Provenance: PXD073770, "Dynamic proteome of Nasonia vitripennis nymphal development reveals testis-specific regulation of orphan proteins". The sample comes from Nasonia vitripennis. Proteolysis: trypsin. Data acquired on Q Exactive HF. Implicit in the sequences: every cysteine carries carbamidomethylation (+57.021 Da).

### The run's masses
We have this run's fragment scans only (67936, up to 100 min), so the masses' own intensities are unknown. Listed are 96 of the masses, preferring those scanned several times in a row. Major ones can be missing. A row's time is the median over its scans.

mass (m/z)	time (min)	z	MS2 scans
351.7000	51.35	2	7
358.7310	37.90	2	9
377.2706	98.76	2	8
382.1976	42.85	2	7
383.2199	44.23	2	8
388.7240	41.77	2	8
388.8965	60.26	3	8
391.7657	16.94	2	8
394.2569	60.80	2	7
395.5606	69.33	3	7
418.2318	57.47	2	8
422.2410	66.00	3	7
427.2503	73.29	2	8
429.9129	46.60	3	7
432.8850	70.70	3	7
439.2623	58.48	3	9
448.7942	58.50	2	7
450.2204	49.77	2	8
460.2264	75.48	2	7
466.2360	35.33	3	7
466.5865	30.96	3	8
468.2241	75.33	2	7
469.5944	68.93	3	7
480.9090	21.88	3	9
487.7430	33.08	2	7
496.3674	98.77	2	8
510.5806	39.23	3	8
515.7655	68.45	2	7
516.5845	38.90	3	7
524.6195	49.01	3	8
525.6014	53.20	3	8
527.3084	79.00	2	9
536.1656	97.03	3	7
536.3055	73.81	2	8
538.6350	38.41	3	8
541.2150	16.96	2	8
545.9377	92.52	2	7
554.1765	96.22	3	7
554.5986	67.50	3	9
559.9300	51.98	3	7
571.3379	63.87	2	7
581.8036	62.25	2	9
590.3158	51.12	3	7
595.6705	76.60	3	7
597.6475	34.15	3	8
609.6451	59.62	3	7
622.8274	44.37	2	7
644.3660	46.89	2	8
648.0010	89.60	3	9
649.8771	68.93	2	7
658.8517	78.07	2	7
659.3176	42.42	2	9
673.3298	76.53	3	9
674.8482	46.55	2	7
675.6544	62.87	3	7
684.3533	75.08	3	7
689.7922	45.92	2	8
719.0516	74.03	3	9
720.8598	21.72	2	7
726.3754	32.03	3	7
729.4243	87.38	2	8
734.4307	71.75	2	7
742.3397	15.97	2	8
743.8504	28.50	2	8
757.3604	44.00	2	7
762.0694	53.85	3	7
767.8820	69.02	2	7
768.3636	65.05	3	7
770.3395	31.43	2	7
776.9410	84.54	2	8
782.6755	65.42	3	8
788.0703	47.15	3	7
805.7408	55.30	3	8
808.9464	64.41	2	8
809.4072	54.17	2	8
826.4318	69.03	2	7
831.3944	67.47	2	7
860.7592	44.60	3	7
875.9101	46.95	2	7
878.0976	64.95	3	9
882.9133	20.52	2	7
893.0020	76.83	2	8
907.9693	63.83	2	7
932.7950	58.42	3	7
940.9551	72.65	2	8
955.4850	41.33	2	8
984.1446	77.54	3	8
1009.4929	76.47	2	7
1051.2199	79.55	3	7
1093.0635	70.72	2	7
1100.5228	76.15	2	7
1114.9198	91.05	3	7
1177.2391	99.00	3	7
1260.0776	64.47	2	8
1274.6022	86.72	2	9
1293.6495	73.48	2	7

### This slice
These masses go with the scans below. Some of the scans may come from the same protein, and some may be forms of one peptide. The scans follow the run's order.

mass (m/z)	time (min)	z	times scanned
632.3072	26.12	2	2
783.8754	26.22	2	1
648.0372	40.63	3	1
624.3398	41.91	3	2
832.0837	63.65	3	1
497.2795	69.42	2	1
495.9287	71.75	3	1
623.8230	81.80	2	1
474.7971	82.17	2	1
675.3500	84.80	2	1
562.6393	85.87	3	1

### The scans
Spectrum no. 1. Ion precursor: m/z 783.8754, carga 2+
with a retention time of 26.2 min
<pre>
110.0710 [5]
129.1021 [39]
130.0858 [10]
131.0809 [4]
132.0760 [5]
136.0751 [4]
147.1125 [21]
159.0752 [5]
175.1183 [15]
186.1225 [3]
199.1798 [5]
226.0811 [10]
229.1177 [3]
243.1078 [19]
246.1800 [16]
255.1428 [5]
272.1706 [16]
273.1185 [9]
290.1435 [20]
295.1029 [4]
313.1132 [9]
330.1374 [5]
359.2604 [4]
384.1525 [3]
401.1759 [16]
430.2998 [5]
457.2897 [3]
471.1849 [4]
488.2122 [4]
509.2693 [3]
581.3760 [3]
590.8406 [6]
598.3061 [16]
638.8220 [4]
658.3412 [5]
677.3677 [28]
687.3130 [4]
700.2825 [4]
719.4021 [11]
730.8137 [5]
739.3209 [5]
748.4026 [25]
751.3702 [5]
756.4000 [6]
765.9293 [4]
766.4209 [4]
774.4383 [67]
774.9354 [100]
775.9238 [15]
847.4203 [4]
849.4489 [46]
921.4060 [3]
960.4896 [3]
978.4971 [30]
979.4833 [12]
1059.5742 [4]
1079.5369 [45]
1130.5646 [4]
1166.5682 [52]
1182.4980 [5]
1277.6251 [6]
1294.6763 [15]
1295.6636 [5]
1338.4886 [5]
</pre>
Interpretation: ASNQSTETASCAIVK
How sure: very strong, 99%
From: WD repeat and FYVE domain-containing protein 3 (A0A7M7M6T2)
Peaks accounted for: 129.1021 = y(1)-H2O, 130.0858 = y(1)-NH3, 131.0809 = a(2), 147.1125 = y(1), 159.0752 = b(2), 243.1078 = internal NQ, 246.1800 = y(2), 273.1185 = b(3), 330.1374 = internal SNQ, 359.2604 = y(3), 384.1525 = b(4)-NH3, 401.1759 = b(4), 430.2998 = y(4), 471.1849 = b(5)-NH3, 488.2122 = b(5), 638.8220 = y(12)-H2O^2, 677.3677 = y(6), 700.2825 = b(7)-H2O, 748.4026 = y(7), 849.4489 = y(8), 960.4896 = y(9)-H2O, 978.4971 = y(9), 1079.5369 = y(10), 1166.5682 = y(11)

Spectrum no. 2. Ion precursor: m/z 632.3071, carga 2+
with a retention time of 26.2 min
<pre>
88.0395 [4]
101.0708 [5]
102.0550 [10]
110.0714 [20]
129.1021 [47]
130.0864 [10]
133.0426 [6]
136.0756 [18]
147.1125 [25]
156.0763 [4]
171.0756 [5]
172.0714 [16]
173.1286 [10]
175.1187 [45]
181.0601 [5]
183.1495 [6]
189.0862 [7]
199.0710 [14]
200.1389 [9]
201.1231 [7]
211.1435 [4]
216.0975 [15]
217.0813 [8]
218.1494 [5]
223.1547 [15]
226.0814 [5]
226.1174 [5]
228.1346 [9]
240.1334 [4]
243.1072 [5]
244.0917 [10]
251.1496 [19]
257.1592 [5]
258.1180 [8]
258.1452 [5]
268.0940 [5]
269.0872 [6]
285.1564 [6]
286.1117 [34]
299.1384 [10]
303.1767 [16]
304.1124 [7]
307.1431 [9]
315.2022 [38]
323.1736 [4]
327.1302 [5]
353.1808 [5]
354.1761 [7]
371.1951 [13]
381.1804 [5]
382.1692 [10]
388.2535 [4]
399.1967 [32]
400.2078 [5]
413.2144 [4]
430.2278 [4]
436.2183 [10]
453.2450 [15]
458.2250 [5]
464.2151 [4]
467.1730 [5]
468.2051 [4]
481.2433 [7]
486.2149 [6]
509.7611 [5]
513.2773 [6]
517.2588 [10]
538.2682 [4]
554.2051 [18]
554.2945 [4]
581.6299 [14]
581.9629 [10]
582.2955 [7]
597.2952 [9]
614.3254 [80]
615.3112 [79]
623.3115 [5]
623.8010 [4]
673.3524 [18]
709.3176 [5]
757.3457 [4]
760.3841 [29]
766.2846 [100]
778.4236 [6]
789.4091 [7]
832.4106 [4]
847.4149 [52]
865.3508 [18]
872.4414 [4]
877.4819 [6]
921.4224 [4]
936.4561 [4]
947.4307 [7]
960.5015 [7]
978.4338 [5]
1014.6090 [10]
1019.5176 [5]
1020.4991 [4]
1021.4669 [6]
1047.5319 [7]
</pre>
Interpretation: ESSLSSGVSDPAK
How sure: very strong, 99%
From: Retinol dehydrogenase 14 (100123849, A0A7M7TDV8)
Peaks accounted for: 88.0395 = D immonium, 102.0550 = a(1), 129.1021 = y(1)-H2O, 130.0864 = y(1)-NH3, 147.1125 = y(1), 189.0862 = a(2), 199.0710 = b(2)-H2O, 200.1389 = y(2)-H2O, 201.1231 = y(2)-NH3, 217.0813 = b(2), 218.1494 = y(2), 304.1124 = b(3), 315.2022 = y(3), 430.2278 = y(4), 486.2149 = b(5)-H2O, 517.2588 = y(5), 623.8010 = precursor-NH3^2, 673.3524 = y(7), 760.3841 = y(8), 847.4149 = y(9), 960.5015 = y(10), 1047.5319 = y(11)
Probable co-eluting peptide: NGNLVPDSCCK, 2+, precursor 632.28. Ions: 172.0714 = b(2), 286.1117 = b(3), 307.1431 = y(2), 399.1967 = b(4), 467.1730 = y(3), 554.2051 = y(4), 766.2846 = y(6), 865.3508 = y(7), 978.4338 = y(8)

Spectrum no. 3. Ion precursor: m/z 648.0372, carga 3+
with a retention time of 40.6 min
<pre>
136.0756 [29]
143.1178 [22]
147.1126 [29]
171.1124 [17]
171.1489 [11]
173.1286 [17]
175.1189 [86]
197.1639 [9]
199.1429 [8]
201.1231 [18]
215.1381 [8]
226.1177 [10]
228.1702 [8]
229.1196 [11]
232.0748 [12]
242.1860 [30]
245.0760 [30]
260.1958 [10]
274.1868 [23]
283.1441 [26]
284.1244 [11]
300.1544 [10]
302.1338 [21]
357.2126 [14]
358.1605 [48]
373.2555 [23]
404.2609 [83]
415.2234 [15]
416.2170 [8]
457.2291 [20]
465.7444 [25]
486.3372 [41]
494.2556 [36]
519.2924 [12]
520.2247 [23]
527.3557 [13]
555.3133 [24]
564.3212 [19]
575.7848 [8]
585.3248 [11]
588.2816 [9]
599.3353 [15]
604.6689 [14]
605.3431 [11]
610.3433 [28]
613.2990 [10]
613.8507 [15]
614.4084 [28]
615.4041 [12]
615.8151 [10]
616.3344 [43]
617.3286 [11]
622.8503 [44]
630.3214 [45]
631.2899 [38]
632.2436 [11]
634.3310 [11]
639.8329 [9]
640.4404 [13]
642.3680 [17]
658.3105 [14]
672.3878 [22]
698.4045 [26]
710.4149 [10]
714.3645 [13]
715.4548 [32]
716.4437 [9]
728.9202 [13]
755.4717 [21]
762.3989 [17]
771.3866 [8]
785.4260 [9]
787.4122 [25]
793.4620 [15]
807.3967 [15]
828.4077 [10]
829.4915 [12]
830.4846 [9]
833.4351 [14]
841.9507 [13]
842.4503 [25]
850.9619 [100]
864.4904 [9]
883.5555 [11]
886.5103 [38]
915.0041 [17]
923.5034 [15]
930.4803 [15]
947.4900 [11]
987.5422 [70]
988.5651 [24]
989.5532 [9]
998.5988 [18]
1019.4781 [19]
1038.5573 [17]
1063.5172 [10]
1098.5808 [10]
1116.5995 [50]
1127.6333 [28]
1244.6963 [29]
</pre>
Interpretation: LKDELVKETGNTQLVVR
How sure: very strong, 99%
From: Retinol dehydrogenase 14 (100123849, A0A7M7TDV8)
Peaks accounted for: 175.1189 = y(1), 242.1860 = b(2), 274.1868 = y(2), 357.2126 = b(3), 358.1605 = internal DEL, 373.2555 = y(3), 457.2291 = internal DELV, 486.3372 = y(4), 599.3353 = b(5), 610.3433 = y(16)^3, 613.8507 = y(11)-H2O^2, 614.4084 = y(5), 622.8503 = y(11)^2, 642.3680 = precursor-NH3^3, 672.3878 = y(12)^2, 698.4045 = b(6), 715.4548 = y(6), 728.9202 = y(13)^2, 785.4260 = b(14)^2, 793.4620 = y(14)^2, 829.4915 = y(7), 841.9507 = y(15)-H2O^2, 842.4503 = y(15)-NH3^2, 850.9619 = y(15)^2, 886.5103 = y(8), 915.0041 = y(16)^2, 987.5422 = y(9), 1098.5808 = y(10)-H2O, 1116.5995 = y(10), 1244.6963 = y(11)

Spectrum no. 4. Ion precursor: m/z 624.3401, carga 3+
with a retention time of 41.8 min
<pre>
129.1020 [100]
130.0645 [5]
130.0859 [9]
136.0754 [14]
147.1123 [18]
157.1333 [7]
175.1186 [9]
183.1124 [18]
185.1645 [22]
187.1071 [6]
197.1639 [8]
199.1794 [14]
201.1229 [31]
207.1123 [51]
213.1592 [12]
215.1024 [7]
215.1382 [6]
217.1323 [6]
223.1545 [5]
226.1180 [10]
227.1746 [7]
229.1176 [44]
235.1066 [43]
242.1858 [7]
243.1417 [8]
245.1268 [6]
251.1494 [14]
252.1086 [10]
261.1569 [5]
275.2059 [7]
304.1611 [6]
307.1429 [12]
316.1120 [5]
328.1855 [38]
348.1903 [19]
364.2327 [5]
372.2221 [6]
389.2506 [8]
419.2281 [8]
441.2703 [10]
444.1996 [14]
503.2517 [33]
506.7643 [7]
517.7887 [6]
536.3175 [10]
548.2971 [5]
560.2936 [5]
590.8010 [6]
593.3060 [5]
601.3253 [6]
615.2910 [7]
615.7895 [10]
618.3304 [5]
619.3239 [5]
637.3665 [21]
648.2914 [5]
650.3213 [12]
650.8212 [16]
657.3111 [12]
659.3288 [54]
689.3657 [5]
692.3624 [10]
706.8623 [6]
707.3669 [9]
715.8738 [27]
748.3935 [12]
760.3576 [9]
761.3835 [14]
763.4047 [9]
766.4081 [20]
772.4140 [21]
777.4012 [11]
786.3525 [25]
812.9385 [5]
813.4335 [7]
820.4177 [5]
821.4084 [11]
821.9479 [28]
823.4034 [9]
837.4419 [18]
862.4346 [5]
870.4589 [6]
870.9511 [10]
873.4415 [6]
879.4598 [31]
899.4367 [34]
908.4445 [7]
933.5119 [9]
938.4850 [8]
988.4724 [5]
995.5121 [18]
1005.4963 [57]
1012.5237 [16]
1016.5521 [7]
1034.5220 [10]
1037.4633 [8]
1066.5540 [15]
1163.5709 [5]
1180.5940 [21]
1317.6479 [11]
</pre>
Interpretation: LDVLIHNAGTAETFNKK
How sure: very strong, 99%
From: Retinol dehydrogenase 14 (100123849, A0A7M7TDV8)
Peaks accounted for: 129.1020 = y(1)-H2O, 130.0859 = y(1)-NH3, 147.1123 = y(1), 185.1645 = internal VL-CO, 187.1071 = internal DV-CO, 199.1794 = internal LI-CO, 201.1229 = a(2), 213.1592 = internal VL, 215.1024 = internal DV, 223.1545 = internal IH-CO, 227.1746 = internal LI, 229.1176 = b(2), 251.1494 = internal IH, 252.1086 = internal HN, 275.2059 = y(2), 328.1855 = b(3), 364.2327 = internal LIH, 372.2221 = y(3)-NH3, 389.2506 = y(3), 419.2281 = y(7)^2, 441.2703 = b(4), 517.7887 = b(10)^2, 536.3175 = y(4), 548.2971 = y(15)^3, 590.8010 = y(11)^2, 618.3304 = precursor-H2O^3, 637.3665 = y(5), 650.3213 = y(12)-H2O^2, 650.8212 = y(12)-NH3^2, 659.3288 = y(12)^2, 706.8623 = y(13)-H2O^2, 707.3669 = y(13)-H2O^2 M+1, 715.8738 = y(13)^2, 748.3935 = y(6)-H2O, 763.4047 = y(14)-H2O^2, 766.4081 = y(6), 772.4140 = y(14)^2, 812.9385 = y(15)-H2O^2, 813.4335 = y(15)-NH3^2, 820.4177 = y(7)-NH3, 821.9479 = y(15)^2, 837.4419 = y(7), 870.4589 = y(16)-H2O^2, 870.9511 = y(16)-NH3^2, 879.4598 = y(16)^2, 933.5119 = b(9), 938.4850 = y(8), 995.5121 = y(9), 1016.5521 = b(10)-H2O, 1066.5540 = y(10), 1163.5709 = y(11)-NH3, 1180.5940 = y(11), 1317.6479 = y(12)
Probable co-eluting peptide: SFLLENVHCK, 2+, precursor 623.82. Ions: 235.1066 = b(2), 307.1429 = y(2), 348.1903 = b(3), 444.1996 = y(3), 657.3111 = y(5), 786.3525 = y(6), 899.4367 = y(7), 1012.5237 = y(8)

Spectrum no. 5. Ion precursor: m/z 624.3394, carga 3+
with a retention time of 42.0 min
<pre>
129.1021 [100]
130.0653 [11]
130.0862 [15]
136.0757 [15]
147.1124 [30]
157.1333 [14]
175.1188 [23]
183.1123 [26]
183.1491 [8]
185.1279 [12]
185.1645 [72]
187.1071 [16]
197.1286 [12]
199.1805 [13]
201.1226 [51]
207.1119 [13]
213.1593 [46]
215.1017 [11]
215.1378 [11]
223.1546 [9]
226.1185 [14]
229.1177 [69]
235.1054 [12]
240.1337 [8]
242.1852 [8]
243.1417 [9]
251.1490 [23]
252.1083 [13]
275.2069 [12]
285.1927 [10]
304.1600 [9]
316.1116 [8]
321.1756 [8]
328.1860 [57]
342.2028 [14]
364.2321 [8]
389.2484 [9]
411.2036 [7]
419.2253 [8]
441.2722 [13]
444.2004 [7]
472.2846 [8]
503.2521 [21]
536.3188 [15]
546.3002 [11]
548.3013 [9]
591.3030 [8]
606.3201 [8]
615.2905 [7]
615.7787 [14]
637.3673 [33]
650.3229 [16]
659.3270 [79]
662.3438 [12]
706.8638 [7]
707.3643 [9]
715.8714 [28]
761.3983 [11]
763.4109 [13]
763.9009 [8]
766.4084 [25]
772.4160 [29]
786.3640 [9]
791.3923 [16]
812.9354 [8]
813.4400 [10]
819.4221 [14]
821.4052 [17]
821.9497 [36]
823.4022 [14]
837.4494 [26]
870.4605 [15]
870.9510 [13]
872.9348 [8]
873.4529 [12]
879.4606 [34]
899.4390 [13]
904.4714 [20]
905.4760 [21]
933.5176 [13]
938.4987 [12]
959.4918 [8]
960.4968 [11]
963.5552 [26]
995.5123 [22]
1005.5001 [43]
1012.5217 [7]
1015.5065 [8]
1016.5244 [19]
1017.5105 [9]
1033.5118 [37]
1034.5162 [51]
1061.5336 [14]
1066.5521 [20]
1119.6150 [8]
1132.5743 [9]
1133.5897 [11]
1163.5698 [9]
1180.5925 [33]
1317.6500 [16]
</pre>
Same precursor as scan 4 and at about the same time. Recurring here: scan 4's y(11), y(12), y(12)^2, y(13)^2, y(14)^2, y(15)^2, y(15)^3 and y(16)^2.
Interpretation: LDVLIHNAGTAETFNKK
How sure: very strong, 99%
From: Retinol dehydrogenase 14 (100123849, A0A7M7TDV8)
Peaks accounted for: 129.1021 = y(1)-H2O, 130.0862 = y(1)-NH3, 147.1124 = y(1), 185.1645 = internal VL-CO, 187.1071 = internal DV-CO, 201.1226 = a(2), 213.1593 = internal VL, 215.1017 = internal DV, 223.1546 = internal IH-CO, 229.1177 = b(2), 251.1490 = internal IH, 252.1083 = internal HN, 275.2069 = y(2), 328.1860 = b(3), 364.2321 = internal LIH, 389.2484 = y(3), 419.2253 = y(7)^2, 441.2722 = b(4), 536.3188 = y(4), 548.3013 = y(15)^3, 637.3673 = y(5), 650.3229 = y(12)-H2O^2, 659.3270 = y(12)^2, 706.8638 = y(13)-H2O^2, 707.3643 = y(13)-NH3^2, 715.8714 = y(13)^2, 763.4109 = y(14)-H2O^2, 763.9009 = y(14)-NH3^2, 766.4084 = y(6), 772.4160 = y(14)^2, 812.9354 = y(15)-H2O^2, 813.4400 = y(15)-NH3^2, 821.9497 = y(15)^2, 837.4494 = y(7), 870.4605 = y(16)-H2O^2, 870.9510 = y(16)-NH3^2, 879.4606 = y(16)^2, 933.5176 = b(9), 938.4987 = y(8), 995.5123 = y(9), 1066.5521 = y(10), 1163.5698 = y(11)-NH3, 1180.5925 = y(11), 1317.6500 = y(12)

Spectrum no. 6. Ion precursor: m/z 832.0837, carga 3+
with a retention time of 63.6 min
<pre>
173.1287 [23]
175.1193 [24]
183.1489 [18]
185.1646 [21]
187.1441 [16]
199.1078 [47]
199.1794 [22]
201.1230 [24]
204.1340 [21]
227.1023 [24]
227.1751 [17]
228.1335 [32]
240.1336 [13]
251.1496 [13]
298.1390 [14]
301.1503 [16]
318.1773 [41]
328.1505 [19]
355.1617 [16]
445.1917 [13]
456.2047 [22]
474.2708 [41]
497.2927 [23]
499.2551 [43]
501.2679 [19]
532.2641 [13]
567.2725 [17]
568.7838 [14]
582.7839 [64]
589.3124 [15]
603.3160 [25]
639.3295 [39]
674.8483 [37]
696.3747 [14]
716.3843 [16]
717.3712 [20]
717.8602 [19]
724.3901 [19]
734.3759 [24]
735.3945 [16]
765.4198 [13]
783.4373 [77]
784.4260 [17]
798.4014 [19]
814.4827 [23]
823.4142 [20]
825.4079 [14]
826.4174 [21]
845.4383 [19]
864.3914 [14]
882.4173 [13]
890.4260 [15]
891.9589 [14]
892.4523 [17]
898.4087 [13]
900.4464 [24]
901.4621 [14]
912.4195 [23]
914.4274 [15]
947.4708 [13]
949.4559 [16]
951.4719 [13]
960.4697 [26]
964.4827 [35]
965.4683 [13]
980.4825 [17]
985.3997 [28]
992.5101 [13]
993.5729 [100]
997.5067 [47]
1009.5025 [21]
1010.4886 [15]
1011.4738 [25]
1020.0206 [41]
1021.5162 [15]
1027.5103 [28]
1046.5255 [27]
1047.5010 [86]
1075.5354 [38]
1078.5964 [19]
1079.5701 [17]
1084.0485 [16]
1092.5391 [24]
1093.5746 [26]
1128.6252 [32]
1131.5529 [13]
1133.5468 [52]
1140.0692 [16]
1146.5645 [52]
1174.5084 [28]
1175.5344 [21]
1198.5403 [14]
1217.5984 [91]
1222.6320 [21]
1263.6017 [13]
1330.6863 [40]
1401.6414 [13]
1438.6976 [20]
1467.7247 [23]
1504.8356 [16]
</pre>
Interpretation: TPEQGAQTTIHLAVSDELEGVNGK
How sure: very strong, 99%
From: Retinol dehydrogenase 14 (100123849, A0A7M7TDV8)
Peaks accounted for: 199.1078 = b(2), 204.1340 = y(2), 227.1023 = internal PE, 251.1496 = internal IH, 301.1503 = y(3)-NH3, 318.1773 = y(3), 328.1505 = b(3), 355.1617 = internal PEQ, 445.1917 = internal SDEL, 456.2047 = b(4), 474.2708 = y(5), 582.7839 = b(11)^2, 603.3160 = y(6), 639.3295 = b(12)^2, 674.8483 = b(13)^2, 716.3843 = y(7), 724.3901 = b(14)^2, 734.3759 = y(14)^2, 798.4014 = y(23)^3, 825.4079 = b(16)^2, 826.4174 = precursor-NH3^3, 845.4383 = y(8), 891.9589 = y(17)^2, 914.4274 = b(9), 947.4708 = y(18)-NH3^2, 960.4697 = y(9), 1009.5025 = b(10)-H2O, 1010.4886 = b(10)-NH3, 1020.0206 = y(20)^2, 1027.5103 = b(10), 1047.5010 = y(10), 1075.5354 = y(21)-NH3^2, 1084.0485 = y(21)^2, 1140.0692 = y(22)-NH3^2, 1146.5645 = y(11), 1217.5984 = y(12), 1330.6863 = y(13), 1467.7247 = y(14)

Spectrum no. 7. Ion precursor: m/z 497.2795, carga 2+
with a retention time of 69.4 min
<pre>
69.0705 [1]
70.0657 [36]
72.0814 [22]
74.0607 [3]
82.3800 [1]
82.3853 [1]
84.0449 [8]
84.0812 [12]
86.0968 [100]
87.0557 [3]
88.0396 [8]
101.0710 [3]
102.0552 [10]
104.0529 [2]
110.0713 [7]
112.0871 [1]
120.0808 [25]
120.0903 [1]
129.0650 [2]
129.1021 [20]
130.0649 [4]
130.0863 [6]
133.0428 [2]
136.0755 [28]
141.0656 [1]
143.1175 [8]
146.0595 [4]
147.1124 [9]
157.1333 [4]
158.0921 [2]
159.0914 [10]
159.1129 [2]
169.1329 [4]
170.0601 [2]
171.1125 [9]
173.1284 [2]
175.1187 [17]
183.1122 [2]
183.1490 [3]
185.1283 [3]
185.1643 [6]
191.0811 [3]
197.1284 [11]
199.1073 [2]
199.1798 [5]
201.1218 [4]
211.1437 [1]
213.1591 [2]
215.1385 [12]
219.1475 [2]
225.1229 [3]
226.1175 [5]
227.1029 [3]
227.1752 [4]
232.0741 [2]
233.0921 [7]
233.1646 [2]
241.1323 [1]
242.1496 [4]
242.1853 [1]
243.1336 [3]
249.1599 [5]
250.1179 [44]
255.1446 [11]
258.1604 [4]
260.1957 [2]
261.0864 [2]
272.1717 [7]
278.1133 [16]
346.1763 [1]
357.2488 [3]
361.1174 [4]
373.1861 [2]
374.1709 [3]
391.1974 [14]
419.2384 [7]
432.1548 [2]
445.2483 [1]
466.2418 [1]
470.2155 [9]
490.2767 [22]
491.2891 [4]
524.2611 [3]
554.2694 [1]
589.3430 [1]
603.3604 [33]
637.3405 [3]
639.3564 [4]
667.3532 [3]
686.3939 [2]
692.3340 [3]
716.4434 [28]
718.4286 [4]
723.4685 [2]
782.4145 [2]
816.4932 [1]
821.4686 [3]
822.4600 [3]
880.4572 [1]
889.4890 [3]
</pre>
Interpretation: NYLLAFPR
How sure: very strong, 99%
From: WD repeat and FYVE domain-containing protein 3 (A0A7M7M6T2)
Peaks accounted for: 70.0657 = P immonium, 86.0968 = L/I immonium, 87.0557 = a(1), 112.0871 = R-NH3 immonium, 120.0808 = F immonium, 136.0755 = Y immonium, 157.1333 = internal LA-CO, 158.0921 = y(1)-NH3, 175.1187 = y(1), 185.1283 = internal LA, 199.1798 = internal LL-CO, 227.1752 = internal LL, 250.1179 = a(2), 255.1446 = y(2)-NH3, 261.0864 = b(2)-NH3, 272.1717 = y(2), 278.1133 = b(2), 373.1861 = b(3)-H2O, 374.1709 = b(3)-NH3, 391.1974 = b(3), 419.2384 = y(3), 490.2767 = y(4), 603.3604 = y(5), 716.4434 = y(6)
Probable co-eluting peptide: VAALIYWR, 2+, precursor 496.29. Ions: 171.1125 = b(2), 242.1496 = b(3), 524.2611 = y(3), 637.3405 = y(4), 821.4686 = y(6)

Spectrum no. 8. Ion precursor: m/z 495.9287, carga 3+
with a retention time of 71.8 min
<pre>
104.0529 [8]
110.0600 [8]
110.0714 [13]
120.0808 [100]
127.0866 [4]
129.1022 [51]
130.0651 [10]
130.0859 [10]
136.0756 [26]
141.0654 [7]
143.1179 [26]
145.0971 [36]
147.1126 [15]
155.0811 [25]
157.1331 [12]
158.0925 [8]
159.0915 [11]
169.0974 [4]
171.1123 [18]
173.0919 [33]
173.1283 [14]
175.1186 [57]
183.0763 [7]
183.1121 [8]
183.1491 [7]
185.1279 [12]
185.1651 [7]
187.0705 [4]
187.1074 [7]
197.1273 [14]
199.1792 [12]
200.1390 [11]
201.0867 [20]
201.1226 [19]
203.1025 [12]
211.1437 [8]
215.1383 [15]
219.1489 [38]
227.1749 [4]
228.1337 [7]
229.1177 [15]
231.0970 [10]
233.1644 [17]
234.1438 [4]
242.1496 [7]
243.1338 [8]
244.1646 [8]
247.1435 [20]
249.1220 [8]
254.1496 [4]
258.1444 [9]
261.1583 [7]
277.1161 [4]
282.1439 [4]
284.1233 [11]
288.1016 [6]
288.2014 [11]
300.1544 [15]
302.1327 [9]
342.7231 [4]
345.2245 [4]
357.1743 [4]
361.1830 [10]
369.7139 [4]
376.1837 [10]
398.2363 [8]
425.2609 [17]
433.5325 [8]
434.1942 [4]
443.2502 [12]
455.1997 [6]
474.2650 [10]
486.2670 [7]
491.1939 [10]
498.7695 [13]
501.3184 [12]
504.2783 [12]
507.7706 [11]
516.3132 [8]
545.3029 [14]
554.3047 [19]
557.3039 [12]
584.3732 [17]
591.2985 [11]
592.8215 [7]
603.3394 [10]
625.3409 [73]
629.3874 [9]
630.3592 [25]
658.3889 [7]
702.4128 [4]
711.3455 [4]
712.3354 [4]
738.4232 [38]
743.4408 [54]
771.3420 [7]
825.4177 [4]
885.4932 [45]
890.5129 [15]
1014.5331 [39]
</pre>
Interpretation: ATEAVEFIAEHLR
How sure: very strong, 99%
From: Nicotinic acetylcholine receptor subunit beta 1 (100120965, D3UA25)
Peaks accounted for: 110.0714 = H immonium, 120.0808 = F immonium, 145.0971 = a(2), 155.0811 = b(2)-H2O, 158.0925 = y(1)-NH3, 173.0919 = b(2), 175.1186 = y(1), 282.1439 = internal EAV-H2O, 284.1233 = b(3)-H2O, 288.2014 = y(2), 300.1544 = internal EAV, 302.1327 = b(3), 369.7139 = y(6)^2, 376.1837 = internal VEF, 425.2609 = y(3), 443.2502 = y(7)^2, 498.7695 = y(8)-H2O^2, 507.7706 = y(8)^2, 554.3047 = y(4), 557.3039 = y(9)^2, 592.8215 = y(10)^2, 625.3409 = y(5), 738.4232 = y(6), 885.4932 = y(7), 1014.5331 = y(8)

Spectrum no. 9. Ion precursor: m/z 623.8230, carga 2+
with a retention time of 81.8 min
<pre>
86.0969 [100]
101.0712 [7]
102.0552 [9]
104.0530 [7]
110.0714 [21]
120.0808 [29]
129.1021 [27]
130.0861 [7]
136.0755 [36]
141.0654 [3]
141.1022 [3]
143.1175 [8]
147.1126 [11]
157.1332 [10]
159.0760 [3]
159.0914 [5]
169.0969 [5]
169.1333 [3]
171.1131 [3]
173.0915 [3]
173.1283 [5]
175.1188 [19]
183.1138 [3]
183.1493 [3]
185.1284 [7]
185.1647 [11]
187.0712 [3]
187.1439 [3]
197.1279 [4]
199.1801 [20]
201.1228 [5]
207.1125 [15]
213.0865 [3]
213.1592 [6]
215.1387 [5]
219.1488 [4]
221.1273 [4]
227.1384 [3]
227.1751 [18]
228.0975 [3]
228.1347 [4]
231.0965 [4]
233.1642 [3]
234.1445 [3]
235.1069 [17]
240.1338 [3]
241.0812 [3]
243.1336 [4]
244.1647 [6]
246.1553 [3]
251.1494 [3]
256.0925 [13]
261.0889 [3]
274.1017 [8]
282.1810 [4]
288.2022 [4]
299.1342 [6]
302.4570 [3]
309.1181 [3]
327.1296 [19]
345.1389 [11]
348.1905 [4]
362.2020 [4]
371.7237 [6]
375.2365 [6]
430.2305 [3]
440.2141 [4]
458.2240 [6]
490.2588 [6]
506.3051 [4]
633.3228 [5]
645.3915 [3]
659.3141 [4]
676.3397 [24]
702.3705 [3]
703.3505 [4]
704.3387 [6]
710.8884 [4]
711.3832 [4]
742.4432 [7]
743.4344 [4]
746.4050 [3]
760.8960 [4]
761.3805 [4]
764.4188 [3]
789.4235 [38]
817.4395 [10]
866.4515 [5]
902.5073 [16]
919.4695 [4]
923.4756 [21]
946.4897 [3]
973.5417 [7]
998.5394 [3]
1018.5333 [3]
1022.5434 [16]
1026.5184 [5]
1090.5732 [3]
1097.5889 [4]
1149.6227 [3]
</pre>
Interpretation: DGTAIIWDLSR
How sure: very strong, 99%
From: WD repeat and FYVE domain-containing protein 3 (A0A7M7M6T2)
Peaks accounted for: 86.0969 = L/I immonium, 159.0914 = W immonium, 175.1188 = y(1), 256.0925 = b(3)-H2O, 274.1017 = b(3), 327.1296 = b(4)-H2O, 345.1389 = b(4), 375.2365 = y(3), 430.2305 = a(5), 440.2141 = b(5)-H2O, 458.2240 = b(5), 490.2588 = y(4), 659.3141 = y(5)-NH3, 676.3397 = y(5), 789.4235 = y(6), 902.5073 = y(7), 973.5417 = y(8)

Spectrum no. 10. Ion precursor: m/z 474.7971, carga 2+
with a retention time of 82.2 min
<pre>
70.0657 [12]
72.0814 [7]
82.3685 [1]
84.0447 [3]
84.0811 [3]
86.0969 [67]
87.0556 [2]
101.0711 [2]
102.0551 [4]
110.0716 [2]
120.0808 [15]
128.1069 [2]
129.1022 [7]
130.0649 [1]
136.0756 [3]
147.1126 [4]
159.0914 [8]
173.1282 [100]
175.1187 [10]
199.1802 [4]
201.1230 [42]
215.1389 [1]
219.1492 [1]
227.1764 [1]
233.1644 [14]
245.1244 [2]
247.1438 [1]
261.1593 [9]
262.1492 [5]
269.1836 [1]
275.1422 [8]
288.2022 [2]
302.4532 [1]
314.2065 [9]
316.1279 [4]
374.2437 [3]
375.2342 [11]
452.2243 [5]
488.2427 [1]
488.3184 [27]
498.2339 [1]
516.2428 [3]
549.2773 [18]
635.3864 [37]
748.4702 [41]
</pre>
Interpretation: SILFLLSR
How sure: very strong, 99%
From: WD repeat and FYVE domain-containing protein 3 (A0A7M7M6T2)
Peaks accounted for: 86.0969 = L/I immonium, 120.0808 = F immonium, 173.1282 = a(2), 175.1187 = y(1), 199.1802 = internal IL-CO, 201.1230 = b(2), 227.1764 = internal IL, 233.1644 = internal LF-CO, 245.1244 = y(2)-NH3, 261.1593 = internal LF, 262.1492 = y(2), 314.2065 = b(3), 374.2437 = internal ILF, 375.2342 = y(3), 488.3184 = y(4), 635.3864 = y(5), 748.4702 = y(6)

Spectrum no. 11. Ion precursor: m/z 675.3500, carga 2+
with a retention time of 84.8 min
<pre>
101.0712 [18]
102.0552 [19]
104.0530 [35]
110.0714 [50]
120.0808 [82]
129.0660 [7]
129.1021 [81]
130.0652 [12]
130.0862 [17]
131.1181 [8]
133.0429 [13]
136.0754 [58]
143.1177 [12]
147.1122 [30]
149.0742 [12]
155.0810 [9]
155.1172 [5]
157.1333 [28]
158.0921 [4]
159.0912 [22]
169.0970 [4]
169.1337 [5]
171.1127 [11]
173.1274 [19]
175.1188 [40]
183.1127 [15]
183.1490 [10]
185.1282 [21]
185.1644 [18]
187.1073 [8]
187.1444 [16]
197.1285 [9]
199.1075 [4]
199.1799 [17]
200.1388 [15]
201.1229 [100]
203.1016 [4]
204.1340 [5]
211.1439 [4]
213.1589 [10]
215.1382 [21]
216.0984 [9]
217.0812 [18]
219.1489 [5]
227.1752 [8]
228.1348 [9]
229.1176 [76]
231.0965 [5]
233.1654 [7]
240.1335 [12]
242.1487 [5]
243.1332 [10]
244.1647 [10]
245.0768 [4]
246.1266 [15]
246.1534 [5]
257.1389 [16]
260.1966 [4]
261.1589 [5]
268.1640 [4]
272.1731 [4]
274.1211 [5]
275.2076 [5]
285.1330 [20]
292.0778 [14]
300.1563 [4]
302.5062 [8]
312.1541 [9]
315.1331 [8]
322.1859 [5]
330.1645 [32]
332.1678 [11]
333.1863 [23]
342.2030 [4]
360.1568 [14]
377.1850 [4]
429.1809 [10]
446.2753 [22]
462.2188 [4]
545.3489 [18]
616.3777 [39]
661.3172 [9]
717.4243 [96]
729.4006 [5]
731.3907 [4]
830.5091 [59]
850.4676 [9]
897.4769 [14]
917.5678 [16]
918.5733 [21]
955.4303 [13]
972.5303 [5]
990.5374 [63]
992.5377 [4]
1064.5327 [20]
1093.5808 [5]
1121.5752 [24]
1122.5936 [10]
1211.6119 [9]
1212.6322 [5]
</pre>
Interpretation: DLMCLTAVLSAR
How sure: very strong, 99%
From: WD repeat and FYVE domain-containing protein 3 (A0A7M7M6T2)
Peaks accounted for: 104.0530 = M immonium, 133.0429 = C(cam) immonium, 158.0921 = y(1)-NH3, 175.1188 = y(1), 201.1229 = a(2), 229.1176 = b(2), 246.1534 = y(2), 332.1678 = a(3), 333.1863 = y(3), 360.1568 = b(3), 446.2753 = y(4), 616.3777 = y(6), 717.4243 = y(7), 830.5091 = y(8), 972.5303 = y(9)-H2O, 990.5374 = y(9), 1121.5752 = y(10)

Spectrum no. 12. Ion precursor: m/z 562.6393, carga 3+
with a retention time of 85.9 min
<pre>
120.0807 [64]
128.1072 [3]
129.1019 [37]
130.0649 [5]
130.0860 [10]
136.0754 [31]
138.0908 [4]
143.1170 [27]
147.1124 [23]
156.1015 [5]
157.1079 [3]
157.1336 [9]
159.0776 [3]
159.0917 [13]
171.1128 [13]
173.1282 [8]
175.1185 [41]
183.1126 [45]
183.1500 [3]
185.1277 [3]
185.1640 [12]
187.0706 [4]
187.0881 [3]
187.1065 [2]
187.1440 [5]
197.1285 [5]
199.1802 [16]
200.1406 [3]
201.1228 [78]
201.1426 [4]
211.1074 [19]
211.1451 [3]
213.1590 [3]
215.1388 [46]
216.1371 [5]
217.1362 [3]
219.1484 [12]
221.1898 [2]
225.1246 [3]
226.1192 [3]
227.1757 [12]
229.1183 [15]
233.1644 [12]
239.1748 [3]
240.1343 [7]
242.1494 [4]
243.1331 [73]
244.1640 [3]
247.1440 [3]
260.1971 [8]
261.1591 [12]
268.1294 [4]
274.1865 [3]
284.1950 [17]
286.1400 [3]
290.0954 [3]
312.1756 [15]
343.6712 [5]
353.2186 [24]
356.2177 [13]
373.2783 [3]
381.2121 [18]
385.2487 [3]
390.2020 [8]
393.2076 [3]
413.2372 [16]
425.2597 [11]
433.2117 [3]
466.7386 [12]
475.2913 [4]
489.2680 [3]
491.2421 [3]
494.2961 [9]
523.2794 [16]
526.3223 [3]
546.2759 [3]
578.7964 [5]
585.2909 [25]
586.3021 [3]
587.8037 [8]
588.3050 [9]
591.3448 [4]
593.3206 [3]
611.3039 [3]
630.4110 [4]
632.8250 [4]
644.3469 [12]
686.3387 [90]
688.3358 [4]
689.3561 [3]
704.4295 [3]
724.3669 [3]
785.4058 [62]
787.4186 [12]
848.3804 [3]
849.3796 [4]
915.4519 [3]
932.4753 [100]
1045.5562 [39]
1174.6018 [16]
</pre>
Interpretation: EVGLLEIFVTCLHR
How sure: very strong, 99%
From: WD repeat and FYVE domain-containing protein 3 (A0A7M7M6T2)
Peaks accounted for: 120.0807 = F immonium, 143.1170 = internal GL-CO, 157.1079 = y(1)-H2O, 171.1128 = internal GL, 175.1185 = y(1), 199.1802 = internal LL-CO, 201.1228 = a(2), 211.1074 = b(2)-H2O, 215.1388 = internal LE-CO, 219.1484 = internal FV-CO, 225.1246 = internal LE-H2O, 227.1757 = internal LL, 229.1183 = b(2), 233.1644 = internal IF-CO, 243.1331 = internal LE, 247.1440 = internal FV, 261.1591 = internal IF, 268.1294 = b(3)-H2O, 284.1950 = internal GLL, 286.1400 = b(3), 312.1756 = y(2), 343.6712 = y(5)^2, 356.2177 = internal LLE, 381.2121 = b(4)-H2O, 390.2020 = internal EIF, 393.2076 = y(6)^2, 413.2372 = internal GLLE, 425.2597 = y(3), 466.7386 = y(7)^2, 489.2680 = internal EIFV, 494.2961 = b(5)-H2O, 523.2794 = y(8)^2, 578.7964 = y(9)-H2O^2, 585.2909 = y(4), 587.8037 = y(9)^2, 588.3050 = y(9)^2 M+1, 644.3469 = y(10)^2, 686.3387 = y(5), 785.4058 = y(6), 915.4519 = y(7)-NH3, 932.4753 = y(7), 1045.5562 = y(8), 1174.6018 = y(9)

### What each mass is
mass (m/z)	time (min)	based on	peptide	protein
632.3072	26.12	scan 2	ESSLSSGVSDPAK	Retinol dehydrogenase 14 (A0A7M7TDV8)
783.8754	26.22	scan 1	ASNQSTETASCAIVK	WD repeat and FYVE domain-containing protein 3 (A0A7M7M6T2)
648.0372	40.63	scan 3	LKDELVKETGNTQLVVR	Retinol dehydrogenase 14 (A0A7M7TDV8)
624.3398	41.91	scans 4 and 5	LDVLIHNAGTAETFNKK	Retinol dehydrogenase 14 (A0A7M7TDV8)
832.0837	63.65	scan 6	TPEQGAQTTIHLAVSDELEGVNGK	Retinol dehydrogenase 14 (A0A7M7TDV8)
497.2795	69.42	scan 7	NYLLAFPR	WD repeat and FYVE domain-containing protein 3 (A0A7M7M6T2)
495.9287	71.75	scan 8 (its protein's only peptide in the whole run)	ATEAVEFIAEHLR	Nicotinic acetylcholine receptor subunit beta 1 (D3UA25) (rests on one peptide)
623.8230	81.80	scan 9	DGTAIIWDLSR	WD repeat and FYVE domain-containing protein 3 (A0A7M7M6T2)
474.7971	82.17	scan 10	SILFLLSR	WD repeat and FYVE domain-containing protein 3 (A0A7M7M6T2)
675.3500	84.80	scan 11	DLMCLTAVLSAR	WD repeat and FYVE domain-containing protein 3 (A0A7M7M6T2)
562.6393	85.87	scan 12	EVGLLEIFVTCLHR	WD repeat and FYVE domain-containing protein 3 (A0A7M7M6T2)

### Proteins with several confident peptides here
- Scans 1, 7, 9, 10, 11 and 12: 6 peptides of WD repeat and FYVE domain-containing protein 3 (A0A7M7M6T2). These scans cover residues 110-124, 525-538, 1102-1113, 1997-2004, 2503-2510 and 3012-3022 of its 3436 residues.
- Scans 2, 3, 4, 5 and 6: 4 peptides of Retinol dehydrogenase 14 (100123849, A0A7M7TDV8). These scans cover residues 105-121, 145-161, 285-308 and 315-327 of its 348 residues.